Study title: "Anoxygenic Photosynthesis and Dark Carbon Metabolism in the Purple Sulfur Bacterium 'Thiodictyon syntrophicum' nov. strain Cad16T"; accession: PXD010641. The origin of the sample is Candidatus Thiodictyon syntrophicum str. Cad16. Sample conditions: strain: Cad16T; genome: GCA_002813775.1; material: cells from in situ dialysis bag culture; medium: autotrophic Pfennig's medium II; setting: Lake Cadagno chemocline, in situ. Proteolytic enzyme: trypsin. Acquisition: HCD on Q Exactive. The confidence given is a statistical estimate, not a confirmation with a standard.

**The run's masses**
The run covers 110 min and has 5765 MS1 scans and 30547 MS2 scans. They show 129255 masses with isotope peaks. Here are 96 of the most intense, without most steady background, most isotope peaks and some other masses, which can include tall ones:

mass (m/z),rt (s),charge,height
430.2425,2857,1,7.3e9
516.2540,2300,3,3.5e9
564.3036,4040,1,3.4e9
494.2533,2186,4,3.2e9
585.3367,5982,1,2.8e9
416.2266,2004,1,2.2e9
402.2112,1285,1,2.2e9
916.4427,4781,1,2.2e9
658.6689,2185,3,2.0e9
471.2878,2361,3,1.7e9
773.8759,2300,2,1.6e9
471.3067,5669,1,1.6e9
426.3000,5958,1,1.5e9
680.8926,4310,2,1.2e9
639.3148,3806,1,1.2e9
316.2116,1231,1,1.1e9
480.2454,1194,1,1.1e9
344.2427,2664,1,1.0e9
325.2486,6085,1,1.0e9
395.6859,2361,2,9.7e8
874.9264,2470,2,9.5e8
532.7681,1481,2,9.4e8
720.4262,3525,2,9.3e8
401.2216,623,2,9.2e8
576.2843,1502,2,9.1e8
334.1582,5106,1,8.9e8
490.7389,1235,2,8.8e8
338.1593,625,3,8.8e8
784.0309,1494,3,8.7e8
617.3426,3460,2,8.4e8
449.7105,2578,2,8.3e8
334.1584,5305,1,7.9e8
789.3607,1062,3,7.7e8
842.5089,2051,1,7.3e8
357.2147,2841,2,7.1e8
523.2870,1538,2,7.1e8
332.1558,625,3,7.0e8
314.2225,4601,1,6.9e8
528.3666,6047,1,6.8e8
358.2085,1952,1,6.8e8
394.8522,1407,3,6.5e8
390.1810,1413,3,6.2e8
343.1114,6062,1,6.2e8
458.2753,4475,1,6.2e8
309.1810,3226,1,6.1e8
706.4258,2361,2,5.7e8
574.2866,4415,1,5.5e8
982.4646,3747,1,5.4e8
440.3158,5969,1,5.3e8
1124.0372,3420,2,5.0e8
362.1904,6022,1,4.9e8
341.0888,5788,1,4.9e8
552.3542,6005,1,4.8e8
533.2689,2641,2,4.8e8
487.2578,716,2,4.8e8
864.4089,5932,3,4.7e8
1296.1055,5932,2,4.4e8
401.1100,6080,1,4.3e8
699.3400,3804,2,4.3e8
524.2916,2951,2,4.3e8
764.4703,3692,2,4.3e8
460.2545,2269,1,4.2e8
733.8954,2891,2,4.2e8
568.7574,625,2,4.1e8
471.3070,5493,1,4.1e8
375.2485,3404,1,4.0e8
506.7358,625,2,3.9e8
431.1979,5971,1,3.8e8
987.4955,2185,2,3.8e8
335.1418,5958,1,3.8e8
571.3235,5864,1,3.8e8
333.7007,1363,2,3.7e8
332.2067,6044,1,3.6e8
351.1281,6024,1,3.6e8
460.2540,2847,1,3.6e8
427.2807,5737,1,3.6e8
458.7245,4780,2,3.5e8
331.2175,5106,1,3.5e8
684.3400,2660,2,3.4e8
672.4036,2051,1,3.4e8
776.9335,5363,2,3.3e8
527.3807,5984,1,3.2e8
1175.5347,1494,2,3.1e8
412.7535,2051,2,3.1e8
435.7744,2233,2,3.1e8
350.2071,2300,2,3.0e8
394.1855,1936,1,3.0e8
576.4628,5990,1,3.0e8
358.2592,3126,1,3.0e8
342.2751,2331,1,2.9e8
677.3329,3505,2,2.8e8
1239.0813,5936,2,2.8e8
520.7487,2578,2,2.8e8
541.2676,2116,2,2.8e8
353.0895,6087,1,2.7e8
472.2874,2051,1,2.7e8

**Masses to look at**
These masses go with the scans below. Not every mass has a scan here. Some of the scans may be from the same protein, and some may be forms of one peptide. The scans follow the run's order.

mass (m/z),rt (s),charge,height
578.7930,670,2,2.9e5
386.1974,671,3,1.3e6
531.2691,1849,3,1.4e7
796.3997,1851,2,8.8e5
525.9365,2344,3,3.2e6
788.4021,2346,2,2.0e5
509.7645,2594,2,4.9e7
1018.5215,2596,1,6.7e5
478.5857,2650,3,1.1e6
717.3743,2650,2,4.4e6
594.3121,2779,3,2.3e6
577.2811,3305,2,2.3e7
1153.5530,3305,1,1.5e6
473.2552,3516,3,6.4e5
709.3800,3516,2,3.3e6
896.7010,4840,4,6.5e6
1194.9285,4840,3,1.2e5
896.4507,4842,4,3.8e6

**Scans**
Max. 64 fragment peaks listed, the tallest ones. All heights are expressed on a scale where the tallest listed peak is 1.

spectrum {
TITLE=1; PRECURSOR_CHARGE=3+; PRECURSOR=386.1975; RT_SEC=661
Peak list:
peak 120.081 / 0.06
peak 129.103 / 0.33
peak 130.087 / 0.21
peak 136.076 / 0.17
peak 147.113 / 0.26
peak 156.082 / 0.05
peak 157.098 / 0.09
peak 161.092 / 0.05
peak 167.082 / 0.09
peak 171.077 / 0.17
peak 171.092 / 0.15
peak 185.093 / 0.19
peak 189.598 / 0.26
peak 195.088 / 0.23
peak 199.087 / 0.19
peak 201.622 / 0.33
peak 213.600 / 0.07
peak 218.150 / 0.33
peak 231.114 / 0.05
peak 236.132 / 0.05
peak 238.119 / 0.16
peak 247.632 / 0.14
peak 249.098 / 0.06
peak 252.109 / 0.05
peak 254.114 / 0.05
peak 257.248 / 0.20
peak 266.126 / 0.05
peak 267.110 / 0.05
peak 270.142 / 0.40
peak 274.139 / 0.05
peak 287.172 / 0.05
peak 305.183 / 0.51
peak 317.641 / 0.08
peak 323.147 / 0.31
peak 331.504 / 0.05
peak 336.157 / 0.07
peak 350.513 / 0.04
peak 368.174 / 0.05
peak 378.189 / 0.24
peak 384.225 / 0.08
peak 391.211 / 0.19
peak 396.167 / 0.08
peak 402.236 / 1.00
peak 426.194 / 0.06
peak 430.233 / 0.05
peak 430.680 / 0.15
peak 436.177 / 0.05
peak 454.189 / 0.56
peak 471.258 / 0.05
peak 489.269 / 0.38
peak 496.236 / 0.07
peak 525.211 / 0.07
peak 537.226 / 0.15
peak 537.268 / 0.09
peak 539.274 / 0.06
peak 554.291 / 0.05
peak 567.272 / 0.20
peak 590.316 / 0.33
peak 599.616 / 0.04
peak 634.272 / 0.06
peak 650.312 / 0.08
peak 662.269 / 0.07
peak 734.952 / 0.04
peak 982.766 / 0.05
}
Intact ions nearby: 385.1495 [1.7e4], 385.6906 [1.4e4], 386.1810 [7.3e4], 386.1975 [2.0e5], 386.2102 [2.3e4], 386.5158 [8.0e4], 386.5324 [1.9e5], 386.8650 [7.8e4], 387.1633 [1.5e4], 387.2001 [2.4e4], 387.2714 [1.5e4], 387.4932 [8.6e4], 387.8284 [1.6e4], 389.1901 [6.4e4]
Match: AGHGMITSPSAK (prob. 0.99)
Peak identities: 129.103 (y1-18) | 130.087 (y1-17) | 147.113 (y1) | 157.098 (internal SP-28) | 167.082 (internal SP-18) | 185.093 (internal SP) | 195.088 (internal GH) | 201.622 (y4^2) | 218.150 (y2) | 236.132 (y5-18^2) | 252.109 (internal GHG) | 266.126 (b3) | 287.172 (y3-18) | 305.183 (y3) | 323.147 (b4) | 384.225 (y4-18) | 402.236 (y4) | 426.194 (a5) | 436.177 (b5-18) | 454.189 (b5) | 471.258 (y5-18) | 489.269 (y5) | 539.274 (a6) | 567.272 (b6) | 590.316 (y6) | 650.312 (b7-18)

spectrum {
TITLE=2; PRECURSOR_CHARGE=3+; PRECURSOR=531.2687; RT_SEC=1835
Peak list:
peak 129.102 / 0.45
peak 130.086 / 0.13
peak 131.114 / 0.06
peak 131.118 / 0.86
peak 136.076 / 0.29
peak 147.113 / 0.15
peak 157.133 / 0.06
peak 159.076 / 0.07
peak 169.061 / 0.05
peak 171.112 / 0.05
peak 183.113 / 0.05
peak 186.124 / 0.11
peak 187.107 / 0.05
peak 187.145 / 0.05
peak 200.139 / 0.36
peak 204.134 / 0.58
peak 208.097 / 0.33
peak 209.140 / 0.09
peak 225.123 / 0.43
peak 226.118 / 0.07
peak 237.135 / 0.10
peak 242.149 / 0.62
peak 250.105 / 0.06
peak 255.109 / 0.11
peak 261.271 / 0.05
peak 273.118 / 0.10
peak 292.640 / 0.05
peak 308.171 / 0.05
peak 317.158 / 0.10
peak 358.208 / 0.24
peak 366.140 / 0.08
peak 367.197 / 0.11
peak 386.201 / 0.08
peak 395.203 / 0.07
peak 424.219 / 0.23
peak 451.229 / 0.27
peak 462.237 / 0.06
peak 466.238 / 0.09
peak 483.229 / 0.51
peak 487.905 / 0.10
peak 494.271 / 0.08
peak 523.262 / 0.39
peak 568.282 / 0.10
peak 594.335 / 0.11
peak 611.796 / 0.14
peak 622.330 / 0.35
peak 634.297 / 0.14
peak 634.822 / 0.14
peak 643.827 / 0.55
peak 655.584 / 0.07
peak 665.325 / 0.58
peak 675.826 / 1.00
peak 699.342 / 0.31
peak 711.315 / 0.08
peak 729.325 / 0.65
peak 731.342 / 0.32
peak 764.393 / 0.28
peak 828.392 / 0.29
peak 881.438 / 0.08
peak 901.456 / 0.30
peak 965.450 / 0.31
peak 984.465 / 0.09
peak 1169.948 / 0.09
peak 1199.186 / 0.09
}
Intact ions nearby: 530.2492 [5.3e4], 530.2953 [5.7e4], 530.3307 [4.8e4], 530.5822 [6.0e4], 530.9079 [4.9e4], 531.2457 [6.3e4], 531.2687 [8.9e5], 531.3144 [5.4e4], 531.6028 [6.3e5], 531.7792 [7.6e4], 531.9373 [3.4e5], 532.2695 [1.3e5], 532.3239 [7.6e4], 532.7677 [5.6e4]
Match: LQGASGIHVGTM(ox)GYGK (prob. 0.99)
Peak identities: 129.102 (y1-18) | 130.086 (y1-17) | 136.076 (imm Y) | 147.113 (y1) | 159.076 (internal AS) | 171.112 (internal GI) | 186.124 (y2-18) | 187.107 (y2-17) | 204.134 (y2) | 209.140 (internal HV-28) | 225.123 (b2-17) | 237.135 (internal HV) | 242.149 (b2) | 273.118 (internal GASG) | 308.171 (internal GIH) | 367.197 (y3) | 395.203 (internal SGIH) | 424.219 (y4) | 451.229 (y9-64^2) | 483.229 (y9^2) | 568.282 (y11^2) | 611.796 (y12^2) | 643.827 (y14-64^2) | 665.325 (y7-64) | 675.826 (y14^2) | 711.315 (y7-18) | 729.325 (y7) | 731.342 (y15-17^2) | 764.393 (y8-64) | 828.392 (y8) | 901.456 (y9-64) | 965.450 (y9)

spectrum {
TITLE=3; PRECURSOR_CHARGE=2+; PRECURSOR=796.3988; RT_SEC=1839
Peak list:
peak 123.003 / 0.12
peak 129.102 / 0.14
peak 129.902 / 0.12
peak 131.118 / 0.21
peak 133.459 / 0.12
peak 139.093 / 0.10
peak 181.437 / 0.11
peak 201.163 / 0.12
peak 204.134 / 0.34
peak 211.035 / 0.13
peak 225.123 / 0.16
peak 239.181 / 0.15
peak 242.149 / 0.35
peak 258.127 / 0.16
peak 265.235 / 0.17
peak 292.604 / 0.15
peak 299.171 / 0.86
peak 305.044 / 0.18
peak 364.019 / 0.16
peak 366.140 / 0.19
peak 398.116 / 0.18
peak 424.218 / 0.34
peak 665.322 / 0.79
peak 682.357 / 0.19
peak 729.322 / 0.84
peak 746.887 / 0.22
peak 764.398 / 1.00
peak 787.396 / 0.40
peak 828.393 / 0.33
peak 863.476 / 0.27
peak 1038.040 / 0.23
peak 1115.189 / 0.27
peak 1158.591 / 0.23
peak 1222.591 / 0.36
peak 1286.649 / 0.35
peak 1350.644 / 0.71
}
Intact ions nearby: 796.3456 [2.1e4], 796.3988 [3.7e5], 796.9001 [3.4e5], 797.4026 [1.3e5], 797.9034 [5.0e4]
The same neutral mass as scan 2, in a different charge state and at about the same time. The peaks in common include scan 2's b2, y2, y4, y7 and y8.
Match: LQGASGIHVGTM(ox)GYGK (prob. 0.90)
Peak identities: 129.102 (y1-18) | 204.134 (y2) | 225.123 (b2-17) | 242.149 (b2) | 299.171 (b3) | 424.218 (y4) | 665.322 (y7-64) | 729.322 (y7) | 764.398 (b8) | 787.396 (parent-18^2) | 828.393 (y8) | 863.476 (b9) | 1158.591 (y12-64) | 1222.591 (y12) | 1286.649 (y14-64) | 1350.644 (y14)

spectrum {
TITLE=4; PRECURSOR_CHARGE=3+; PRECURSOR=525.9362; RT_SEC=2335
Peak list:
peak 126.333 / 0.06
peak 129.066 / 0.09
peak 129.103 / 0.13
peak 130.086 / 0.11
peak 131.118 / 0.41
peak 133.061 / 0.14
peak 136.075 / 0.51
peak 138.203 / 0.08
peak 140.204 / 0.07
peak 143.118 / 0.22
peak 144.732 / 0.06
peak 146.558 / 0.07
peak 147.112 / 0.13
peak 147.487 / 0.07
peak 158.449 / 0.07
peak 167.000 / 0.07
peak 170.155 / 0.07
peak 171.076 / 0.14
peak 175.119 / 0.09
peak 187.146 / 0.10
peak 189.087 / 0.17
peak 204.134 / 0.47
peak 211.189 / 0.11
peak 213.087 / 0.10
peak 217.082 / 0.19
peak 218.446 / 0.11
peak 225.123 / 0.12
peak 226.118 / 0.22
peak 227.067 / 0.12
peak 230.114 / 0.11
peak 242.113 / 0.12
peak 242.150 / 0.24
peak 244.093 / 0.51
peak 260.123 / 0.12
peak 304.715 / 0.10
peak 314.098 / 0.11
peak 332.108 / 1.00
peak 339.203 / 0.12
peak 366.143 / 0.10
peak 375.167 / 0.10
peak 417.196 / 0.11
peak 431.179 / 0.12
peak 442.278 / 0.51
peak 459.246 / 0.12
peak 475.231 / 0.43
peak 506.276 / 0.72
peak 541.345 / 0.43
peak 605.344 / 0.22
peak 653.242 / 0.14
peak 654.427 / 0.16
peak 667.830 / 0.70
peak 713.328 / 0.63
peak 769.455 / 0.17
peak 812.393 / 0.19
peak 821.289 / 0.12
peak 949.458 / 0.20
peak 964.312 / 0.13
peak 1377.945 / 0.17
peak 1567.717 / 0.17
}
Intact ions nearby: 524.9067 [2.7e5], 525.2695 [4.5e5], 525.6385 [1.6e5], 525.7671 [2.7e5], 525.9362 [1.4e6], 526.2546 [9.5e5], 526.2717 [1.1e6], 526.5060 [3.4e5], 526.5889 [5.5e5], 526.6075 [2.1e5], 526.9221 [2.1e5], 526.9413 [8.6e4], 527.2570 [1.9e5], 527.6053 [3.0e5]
Compared with scan 3, this peptide measures about 16.00 Da lighter. Recurring here: that scan's b2 and y2. Moved by the same mass: that scan's y7 to 713.328, y8 to 812.393.
Match: LQGASGIHVGTMGYGK (prob. 0.90)
Peak identities: 129.103 (y1-18) | 130.086 (y1-17) | 136.075 (imm Y) | 147.112 (y1) | 204.134 (y2) | 225.123 (b2-17) | 242.150 (b2) | 475.231 (y9^2) | 667.830 (y14^2) | 713.328 (y7) | 812.393 (y8) | 949.458 (y9)

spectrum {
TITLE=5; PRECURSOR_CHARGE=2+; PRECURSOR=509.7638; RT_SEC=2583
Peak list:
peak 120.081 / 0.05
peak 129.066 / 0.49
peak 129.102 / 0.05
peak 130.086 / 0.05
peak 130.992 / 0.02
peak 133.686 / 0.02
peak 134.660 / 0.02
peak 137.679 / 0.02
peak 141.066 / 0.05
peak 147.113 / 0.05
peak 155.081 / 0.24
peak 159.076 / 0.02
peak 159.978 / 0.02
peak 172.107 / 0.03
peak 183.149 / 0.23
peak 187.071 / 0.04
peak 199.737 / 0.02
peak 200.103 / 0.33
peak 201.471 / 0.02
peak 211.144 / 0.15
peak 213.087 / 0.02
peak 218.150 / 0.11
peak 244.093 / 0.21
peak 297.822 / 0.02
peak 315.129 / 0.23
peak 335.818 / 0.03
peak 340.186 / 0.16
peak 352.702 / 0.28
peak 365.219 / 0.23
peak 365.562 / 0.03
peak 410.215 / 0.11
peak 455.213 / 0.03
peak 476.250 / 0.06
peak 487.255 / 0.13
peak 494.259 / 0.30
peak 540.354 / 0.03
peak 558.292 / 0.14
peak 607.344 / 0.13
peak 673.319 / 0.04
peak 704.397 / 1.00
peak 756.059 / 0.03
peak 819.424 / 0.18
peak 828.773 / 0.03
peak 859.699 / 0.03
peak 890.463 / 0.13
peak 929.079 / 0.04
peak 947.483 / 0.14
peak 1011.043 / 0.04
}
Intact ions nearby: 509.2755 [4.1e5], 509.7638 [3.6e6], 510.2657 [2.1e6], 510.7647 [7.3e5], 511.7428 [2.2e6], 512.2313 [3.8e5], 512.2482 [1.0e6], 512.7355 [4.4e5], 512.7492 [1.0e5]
Match: AGADPIEFAK (prob. 0.99)
Peak identities: 120.081 (imm F) | 129.066 (b2) | 129.102 (y1-18) | 130.086 (y1-17) | 147.113 (y1) | 159.076 (internal AD-28) | 172.107 (a3) | 183.149 (internal PI-28) | 187.071 (internal AD) | 200.103 (b3) | 211.144 (internal PI) | 213.087 (internal DP) | 218.150 (y2) | 244.093 (internal GAD) | 315.129 (b4) | 340.186 (internal PIE) | 352.702 (y6^2) | 365.219 (y3) | 410.215 (y7^2) | 455.213 (internal DPIE) | 476.250 (y4-18) | 487.255 (internal PIEF) | 494.259 (y4) | 558.292 (internal PIEFA) | 607.344 (y5) | 704.397 (y6) | 819.424 (y7) | 890.463 (y8) | 947.483 (y9)

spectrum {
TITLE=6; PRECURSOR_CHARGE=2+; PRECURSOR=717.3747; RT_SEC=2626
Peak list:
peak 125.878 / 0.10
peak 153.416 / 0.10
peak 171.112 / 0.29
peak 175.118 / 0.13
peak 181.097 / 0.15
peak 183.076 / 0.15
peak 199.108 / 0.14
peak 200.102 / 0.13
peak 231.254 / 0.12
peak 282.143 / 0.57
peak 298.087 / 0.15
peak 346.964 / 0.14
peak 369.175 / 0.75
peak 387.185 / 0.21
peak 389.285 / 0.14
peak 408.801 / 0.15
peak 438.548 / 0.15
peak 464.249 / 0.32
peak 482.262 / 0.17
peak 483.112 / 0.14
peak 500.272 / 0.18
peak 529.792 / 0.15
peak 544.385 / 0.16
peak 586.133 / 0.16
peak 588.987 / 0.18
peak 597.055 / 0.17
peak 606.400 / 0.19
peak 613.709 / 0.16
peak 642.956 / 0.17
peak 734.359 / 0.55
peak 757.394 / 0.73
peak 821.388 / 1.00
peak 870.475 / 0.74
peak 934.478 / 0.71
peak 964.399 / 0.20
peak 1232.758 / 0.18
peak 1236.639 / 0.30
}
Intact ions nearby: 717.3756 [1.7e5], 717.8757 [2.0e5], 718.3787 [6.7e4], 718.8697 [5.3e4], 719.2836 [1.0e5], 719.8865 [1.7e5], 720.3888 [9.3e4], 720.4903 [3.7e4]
Match: PTTSIISGGM(ox)NALR (prob. 0.99)
Peak identities: 171.112 (a2) | 175.118 (y1) | 181.097 (b2-18) | 199.108 (b2) | 282.143 (b3-18) | 369.175 (b4-18) | 387.185 (b4) | 482.262 (b5-18) | 500.272 (b5) | 734.359 (y7) | 757.394 (b8) | 821.388 (y8) | 870.475 (y9-64) | 934.478 (y9)

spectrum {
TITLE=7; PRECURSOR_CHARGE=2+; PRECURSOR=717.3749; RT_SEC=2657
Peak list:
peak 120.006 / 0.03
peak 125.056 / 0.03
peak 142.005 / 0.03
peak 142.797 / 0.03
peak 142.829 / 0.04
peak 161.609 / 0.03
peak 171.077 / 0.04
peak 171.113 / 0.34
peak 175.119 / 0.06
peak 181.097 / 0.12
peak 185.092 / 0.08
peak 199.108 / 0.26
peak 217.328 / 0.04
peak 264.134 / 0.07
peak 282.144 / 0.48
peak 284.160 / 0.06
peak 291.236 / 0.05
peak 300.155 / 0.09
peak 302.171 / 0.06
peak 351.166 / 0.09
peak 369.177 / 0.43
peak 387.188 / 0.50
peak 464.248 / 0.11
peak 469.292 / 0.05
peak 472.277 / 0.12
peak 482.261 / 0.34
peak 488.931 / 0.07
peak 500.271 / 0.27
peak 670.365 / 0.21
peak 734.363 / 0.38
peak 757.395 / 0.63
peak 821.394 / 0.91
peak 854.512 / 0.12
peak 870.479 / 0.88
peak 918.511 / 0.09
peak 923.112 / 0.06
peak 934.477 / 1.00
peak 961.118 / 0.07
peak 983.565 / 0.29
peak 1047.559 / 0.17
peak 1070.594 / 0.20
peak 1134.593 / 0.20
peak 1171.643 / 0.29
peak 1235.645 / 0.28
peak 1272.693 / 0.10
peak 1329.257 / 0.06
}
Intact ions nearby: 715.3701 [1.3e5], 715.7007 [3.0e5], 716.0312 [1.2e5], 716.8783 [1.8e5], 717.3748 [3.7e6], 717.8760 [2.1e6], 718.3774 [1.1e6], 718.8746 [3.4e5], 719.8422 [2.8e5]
The same precursor as scan 6. Shared peaks include scan 6's b2, b4, b5, y1, y7, y8 and y9.
Match: PTTSIISGGM(ox)NALR (prob. 0.99)
Peak identities: 171.113 (a2) | 175.119 (y1) | 181.097 (b2-18) | 199.108 (b2) | 282.144 (b3-18) | 284.160 (internal TSI-18) | 300.155 (b3) | 302.171 (internal TSI) | 369.177 (b4-18) | 387.188 (b4) | 472.277 (a5) | 482.261 (b5-18) | 500.271 (b5) | 670.365 (y7-64) | 734.363 (y7) | 757.395 (y8-64) | 821.394 (y8) | 870.479 (y9-64) | 934.477 (y9) | 983.565 (y10-64) | 1047.559 (y10) | 1070.594 (y11-64) | 1134.593 (y11) | 1171.643 (y12-64) | 1235.645 (y12) | 1272.693 (y13-64)

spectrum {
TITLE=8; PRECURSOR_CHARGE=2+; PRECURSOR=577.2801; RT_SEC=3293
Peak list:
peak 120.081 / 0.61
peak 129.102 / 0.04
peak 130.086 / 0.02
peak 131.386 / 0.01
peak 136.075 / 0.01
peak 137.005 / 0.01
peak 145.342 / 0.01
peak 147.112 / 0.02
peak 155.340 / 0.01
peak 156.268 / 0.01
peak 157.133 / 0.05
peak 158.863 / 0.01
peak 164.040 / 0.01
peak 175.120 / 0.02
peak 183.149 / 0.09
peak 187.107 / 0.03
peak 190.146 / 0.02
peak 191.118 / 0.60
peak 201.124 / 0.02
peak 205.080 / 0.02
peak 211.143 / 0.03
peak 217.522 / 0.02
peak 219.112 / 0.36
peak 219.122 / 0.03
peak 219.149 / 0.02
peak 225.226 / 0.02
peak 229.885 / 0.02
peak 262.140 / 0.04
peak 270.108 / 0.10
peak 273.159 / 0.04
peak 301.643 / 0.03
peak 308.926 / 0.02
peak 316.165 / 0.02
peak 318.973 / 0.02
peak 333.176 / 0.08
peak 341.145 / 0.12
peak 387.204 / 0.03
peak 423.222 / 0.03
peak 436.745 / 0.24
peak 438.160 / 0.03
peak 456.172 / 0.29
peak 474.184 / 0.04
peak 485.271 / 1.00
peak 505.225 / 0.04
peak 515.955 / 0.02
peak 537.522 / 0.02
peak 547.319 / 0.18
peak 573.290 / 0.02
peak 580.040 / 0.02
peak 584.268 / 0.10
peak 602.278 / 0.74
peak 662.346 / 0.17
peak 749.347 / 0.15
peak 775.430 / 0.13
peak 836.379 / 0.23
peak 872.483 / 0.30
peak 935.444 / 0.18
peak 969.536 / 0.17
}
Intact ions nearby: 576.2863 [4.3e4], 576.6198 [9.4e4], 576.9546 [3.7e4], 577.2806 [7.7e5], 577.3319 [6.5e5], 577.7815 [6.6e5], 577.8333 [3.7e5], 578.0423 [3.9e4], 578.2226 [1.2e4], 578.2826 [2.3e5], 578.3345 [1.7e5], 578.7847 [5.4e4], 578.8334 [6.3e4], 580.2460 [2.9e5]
Match: AFVSFPGDADK (prob. 0.99)
Peak identities: 120.081 (imm F) | 129.102 (y1-18) | 130.086 (y1-17) | 147.112 (y1) | 187.107 (internal VS) | 191.118 (a2) | 219.112 (b2) | 262.140 (y2) | 270.108 (internal PGD) | 301.643 (y6^2) | 333.176 (y3) | 341.145 (internal PGDA) | 387.204 (b4-18) | 456.172 (internal PGDAD) | 505.225 (y5) | 584.268 (y6-18) | 602.278 (y6) | 749.347 (y7) | 836.379 (y8) | 935.444 (y9)
Apparently also in the isolation window: AIPPIDTTIGR [z=2] - 175.120 (y1) | 547.319 (y5) | 662.346 (y6) | 775.430 (y7) | 872.483 (y8) | 969.536 (y9)

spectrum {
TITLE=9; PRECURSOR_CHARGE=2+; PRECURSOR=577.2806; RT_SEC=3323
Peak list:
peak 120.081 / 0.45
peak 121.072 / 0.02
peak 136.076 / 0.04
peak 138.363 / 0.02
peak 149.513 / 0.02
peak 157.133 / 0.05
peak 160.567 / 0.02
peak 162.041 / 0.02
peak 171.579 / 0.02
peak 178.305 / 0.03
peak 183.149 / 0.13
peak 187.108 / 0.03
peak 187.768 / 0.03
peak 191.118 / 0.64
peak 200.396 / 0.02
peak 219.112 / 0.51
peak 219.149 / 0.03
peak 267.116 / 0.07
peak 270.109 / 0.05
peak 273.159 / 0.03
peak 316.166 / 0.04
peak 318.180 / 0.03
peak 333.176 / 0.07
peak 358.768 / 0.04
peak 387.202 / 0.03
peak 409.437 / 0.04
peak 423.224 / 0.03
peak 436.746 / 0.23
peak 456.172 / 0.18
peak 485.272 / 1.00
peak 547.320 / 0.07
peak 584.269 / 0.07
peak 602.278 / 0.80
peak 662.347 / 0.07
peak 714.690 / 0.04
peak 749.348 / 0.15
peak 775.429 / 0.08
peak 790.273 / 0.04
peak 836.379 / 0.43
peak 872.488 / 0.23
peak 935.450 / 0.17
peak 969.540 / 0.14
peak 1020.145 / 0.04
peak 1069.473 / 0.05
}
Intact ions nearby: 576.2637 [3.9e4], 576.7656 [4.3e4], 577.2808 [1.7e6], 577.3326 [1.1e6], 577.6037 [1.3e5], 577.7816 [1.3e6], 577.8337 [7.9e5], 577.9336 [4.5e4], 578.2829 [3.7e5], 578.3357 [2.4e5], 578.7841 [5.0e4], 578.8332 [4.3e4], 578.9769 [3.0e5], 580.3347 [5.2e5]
The same precursor as scan 8. Shared peaks include scan 8's b2, y3, y6, y7, y8 and y9.
Match: AFVSFPGDADK (prob. 0.99)
Peak identities: 120.081 (imm F) | 187.108 (internal VS) | 191.118 (a2) | 219.112 (b2) | 270.109 (internal PGD) | 318.180 (b3) | 333.176 (y3) | 387.202 (b4-18) | 456.172 (internal PGDAD) | 584.269 (y6-18) | 602.278 (y6) | 749.348 (y7) | 836.379 (y8) | 935.450 (y9)
Apparently also in the isolation window: AIPPIDTTIGR [z=2] - 547.320 (y5) | 662.347 (y6) | 775.429 (y7) | 872.488 (y8) | 969.540 (y9)

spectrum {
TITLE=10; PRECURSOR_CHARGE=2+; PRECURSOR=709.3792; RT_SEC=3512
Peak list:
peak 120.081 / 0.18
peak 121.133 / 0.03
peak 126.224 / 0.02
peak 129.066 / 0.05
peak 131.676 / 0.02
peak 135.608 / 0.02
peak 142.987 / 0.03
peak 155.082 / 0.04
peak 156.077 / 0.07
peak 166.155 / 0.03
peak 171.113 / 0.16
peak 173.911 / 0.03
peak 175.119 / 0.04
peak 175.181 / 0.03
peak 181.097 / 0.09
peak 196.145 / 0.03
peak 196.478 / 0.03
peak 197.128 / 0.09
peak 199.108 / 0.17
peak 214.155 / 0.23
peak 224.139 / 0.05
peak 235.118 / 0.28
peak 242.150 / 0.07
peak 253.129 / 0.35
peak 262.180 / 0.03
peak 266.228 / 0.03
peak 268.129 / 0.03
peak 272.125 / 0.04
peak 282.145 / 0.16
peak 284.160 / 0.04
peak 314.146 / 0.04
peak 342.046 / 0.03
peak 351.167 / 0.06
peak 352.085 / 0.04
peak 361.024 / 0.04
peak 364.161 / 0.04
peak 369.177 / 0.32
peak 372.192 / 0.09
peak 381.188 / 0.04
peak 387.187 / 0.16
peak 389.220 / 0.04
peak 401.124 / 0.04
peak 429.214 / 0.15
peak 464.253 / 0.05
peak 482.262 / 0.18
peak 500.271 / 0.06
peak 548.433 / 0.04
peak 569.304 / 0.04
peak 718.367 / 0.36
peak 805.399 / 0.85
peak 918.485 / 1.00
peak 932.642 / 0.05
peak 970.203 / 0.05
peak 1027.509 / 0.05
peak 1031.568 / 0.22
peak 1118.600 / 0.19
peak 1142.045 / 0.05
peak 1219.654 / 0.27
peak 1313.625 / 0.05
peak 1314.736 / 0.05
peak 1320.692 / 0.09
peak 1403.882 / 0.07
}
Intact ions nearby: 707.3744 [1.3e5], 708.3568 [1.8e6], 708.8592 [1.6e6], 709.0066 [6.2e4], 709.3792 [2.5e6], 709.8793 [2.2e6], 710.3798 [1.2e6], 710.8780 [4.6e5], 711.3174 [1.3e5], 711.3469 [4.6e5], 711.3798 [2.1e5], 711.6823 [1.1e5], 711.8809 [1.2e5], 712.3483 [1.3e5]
Compared with scan 6, this peptide measures about 15.99 Da lighter. Recurring here: scan 6's b2, b4, b5 and y1. Shifted by that mass: scan 6's y7 to 718.367, y8 to 805.399, y9 to 918.485.
Match: PTTSIISGGMNALR (prob. 0.99)
Peak identities: 171.113 (a2) | 175.119 (y1) | 181.097 (b2-18) | 199.108 (b2) | 282.145 (b3-18) | 369.177 (b4-18) | 387.187 (b4) | 482.262 (b5-18) | 500.271 (b5) | 718.367 (y7) | 805.399 (y8) | 918.485 (y9) | 1031.568 (y10) | 1118.600 (y11) | 1219.654 (y12) | 1320.692 (y13)

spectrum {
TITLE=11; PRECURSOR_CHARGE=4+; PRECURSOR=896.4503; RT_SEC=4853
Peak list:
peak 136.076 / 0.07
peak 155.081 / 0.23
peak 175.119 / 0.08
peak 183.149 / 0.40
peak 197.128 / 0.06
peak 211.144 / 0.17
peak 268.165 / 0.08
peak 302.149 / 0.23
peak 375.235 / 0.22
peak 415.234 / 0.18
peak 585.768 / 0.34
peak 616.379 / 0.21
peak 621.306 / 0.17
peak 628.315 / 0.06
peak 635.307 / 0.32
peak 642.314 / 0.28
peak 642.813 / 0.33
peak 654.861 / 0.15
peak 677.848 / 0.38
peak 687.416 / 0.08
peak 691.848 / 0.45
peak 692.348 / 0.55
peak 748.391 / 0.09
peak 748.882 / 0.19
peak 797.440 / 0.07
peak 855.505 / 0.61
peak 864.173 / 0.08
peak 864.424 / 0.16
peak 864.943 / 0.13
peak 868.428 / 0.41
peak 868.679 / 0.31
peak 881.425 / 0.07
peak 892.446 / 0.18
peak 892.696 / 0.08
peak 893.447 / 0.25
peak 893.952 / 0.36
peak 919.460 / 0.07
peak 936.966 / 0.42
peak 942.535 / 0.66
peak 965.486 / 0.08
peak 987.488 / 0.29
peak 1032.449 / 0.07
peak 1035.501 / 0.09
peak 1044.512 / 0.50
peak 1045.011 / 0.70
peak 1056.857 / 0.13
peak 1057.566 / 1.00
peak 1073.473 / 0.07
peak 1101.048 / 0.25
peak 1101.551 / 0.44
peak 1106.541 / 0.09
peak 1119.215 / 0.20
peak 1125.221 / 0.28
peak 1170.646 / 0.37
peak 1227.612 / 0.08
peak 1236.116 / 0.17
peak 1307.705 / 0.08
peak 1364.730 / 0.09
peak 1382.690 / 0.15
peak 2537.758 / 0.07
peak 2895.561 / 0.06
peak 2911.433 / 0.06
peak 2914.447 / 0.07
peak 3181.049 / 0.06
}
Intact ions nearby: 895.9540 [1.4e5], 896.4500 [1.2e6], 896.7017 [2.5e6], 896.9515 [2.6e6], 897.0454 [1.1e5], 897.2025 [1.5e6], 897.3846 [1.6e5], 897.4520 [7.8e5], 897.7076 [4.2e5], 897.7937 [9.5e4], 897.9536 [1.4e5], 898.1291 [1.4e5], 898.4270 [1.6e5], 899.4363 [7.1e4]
Match: LPGFFENLGHGNVINTSGGGSYGHIDSPAAGAISLR (prob. 0.99)
Peak identities: 136.076 (imm Y) | 155.081 (internal PG) | 175.119 (y1) | 183.149 (a2) | 211.144 (b2) | 268.165 (b3) | 302.149 (internal PGF) | 375.235 (y3) | 415.234 (b4) | 616.379 (y6) | 642.314 (b12^2) | 642.813 (b12^2 M+1) | 687.416 (y7) | 691.848 (b13^2) | 692.348 (b13^2 M+1) | 748.391 (b14^2) | 855.505 (y9) | 864.943 (y18^2) | 893.447 (y19^2) | 893.952 (y19^2 M+1) | 919.460 (b18-17^2) | 936.966 (y20^2) | 942.535 (y10) | 987.488 (y21^2) | 1035.501 (y22-18^2) | 1044.512 (y22^2) | 1045.011 (y22^2 M+1) | 1056.857 (y32^3) | 1057.566 (y11) | 1101.048 (y23^2) | 1101.551 (y23^2 M+1) | 1170.646 (y12) | 1227.612 (y26-17^2) | 1236.116 (y26^2) | 1307.705 (y13) | 1364.730 (y14) | 1382.690 (b13)

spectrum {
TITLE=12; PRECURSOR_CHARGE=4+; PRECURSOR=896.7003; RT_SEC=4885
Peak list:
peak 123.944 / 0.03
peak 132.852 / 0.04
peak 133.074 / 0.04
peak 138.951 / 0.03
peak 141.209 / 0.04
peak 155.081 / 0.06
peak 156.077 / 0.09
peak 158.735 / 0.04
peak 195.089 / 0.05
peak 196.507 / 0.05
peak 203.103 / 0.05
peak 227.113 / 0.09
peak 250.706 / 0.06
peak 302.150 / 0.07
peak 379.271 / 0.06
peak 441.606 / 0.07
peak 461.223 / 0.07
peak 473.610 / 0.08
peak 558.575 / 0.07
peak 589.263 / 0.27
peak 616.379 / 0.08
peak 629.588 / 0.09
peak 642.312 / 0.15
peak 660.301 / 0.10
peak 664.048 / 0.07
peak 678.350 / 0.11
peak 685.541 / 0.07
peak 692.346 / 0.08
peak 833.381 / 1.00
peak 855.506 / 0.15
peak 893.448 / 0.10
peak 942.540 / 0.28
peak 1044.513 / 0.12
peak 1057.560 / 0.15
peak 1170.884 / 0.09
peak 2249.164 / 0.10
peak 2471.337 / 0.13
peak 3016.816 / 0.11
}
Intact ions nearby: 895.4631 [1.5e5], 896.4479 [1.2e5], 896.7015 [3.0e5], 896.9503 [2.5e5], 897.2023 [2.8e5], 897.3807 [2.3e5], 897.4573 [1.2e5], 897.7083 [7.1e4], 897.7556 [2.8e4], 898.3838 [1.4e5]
Match: LPGFFENLGHGNVINTSGGGSYGHIDSPAAGAISLR selected as M+1 (prob. 0.60); else anything else (prob. 0.40)
Peak identities: 302.150 (internal PGF) | 616.379 (y6) | 642.312 (b12^2) | 855.506 (y9) | 893.448 (y19^2) | 942.540 (y10) | 1044.513 (y22^2) | 1057.560 (y11)

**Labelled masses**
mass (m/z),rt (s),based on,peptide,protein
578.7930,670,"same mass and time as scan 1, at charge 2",AGHGMITSPSAK,cbbM
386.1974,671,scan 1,AGHGMITSPSAK,cbbM
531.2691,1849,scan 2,LQGASGIHVGTM(ox)GYGK,cbbM
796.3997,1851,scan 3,LQGASGIHVGTM(ox)GYGK,cbbM
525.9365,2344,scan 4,LQGASGIHVGTMGYGK,cbbM
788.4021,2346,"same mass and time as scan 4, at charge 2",LQGASGIHVGTMGYGK,cbbM
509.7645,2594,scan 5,AGADPIEFAK,cbbM
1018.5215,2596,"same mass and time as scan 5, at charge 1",AGADPIEFAK,cbbM
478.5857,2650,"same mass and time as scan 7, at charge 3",PTTSIISGGM(ox)NALR,cbbM
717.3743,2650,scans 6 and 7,PTTSIISGGM(ox)NALR,cbbM
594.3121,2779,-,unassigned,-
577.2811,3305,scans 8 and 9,AFVSFPGDADK,cbbM
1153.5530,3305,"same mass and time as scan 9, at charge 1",AFVSFPGDADK,cbbM
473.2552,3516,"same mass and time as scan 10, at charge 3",PTTSIISGGMNALR,cbbM
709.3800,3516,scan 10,PTTSIISGGMNALR,cbbM
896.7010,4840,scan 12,LPGFFENLGHGNVINTSGGGSYGHIDSPAAGAISLR selected as M+1 (uncertain),"cbbM, if the peptide is right"
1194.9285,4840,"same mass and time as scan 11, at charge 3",LPGFFENLGHGNVINTSGGGSYGHIDSPAAGAISLR,cbbM
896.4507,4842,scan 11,LPGFFENLGHGNVINTSGGGSYGHIDSPAAGAISLR,cbbM

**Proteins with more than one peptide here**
- Scans 1, 2, 3, 4, 5, 6, 7, 8, 9, 10 and 11: 6 peptides of Ribulose bisphosphate carboxylase (cbbM, H9ZYN0, Candidatus Thiodictyon). These scans cover residues 291-302, 316-331, 364-413, 421-430 and 438-448 of its 464 residues. Scan 12 may belong here too.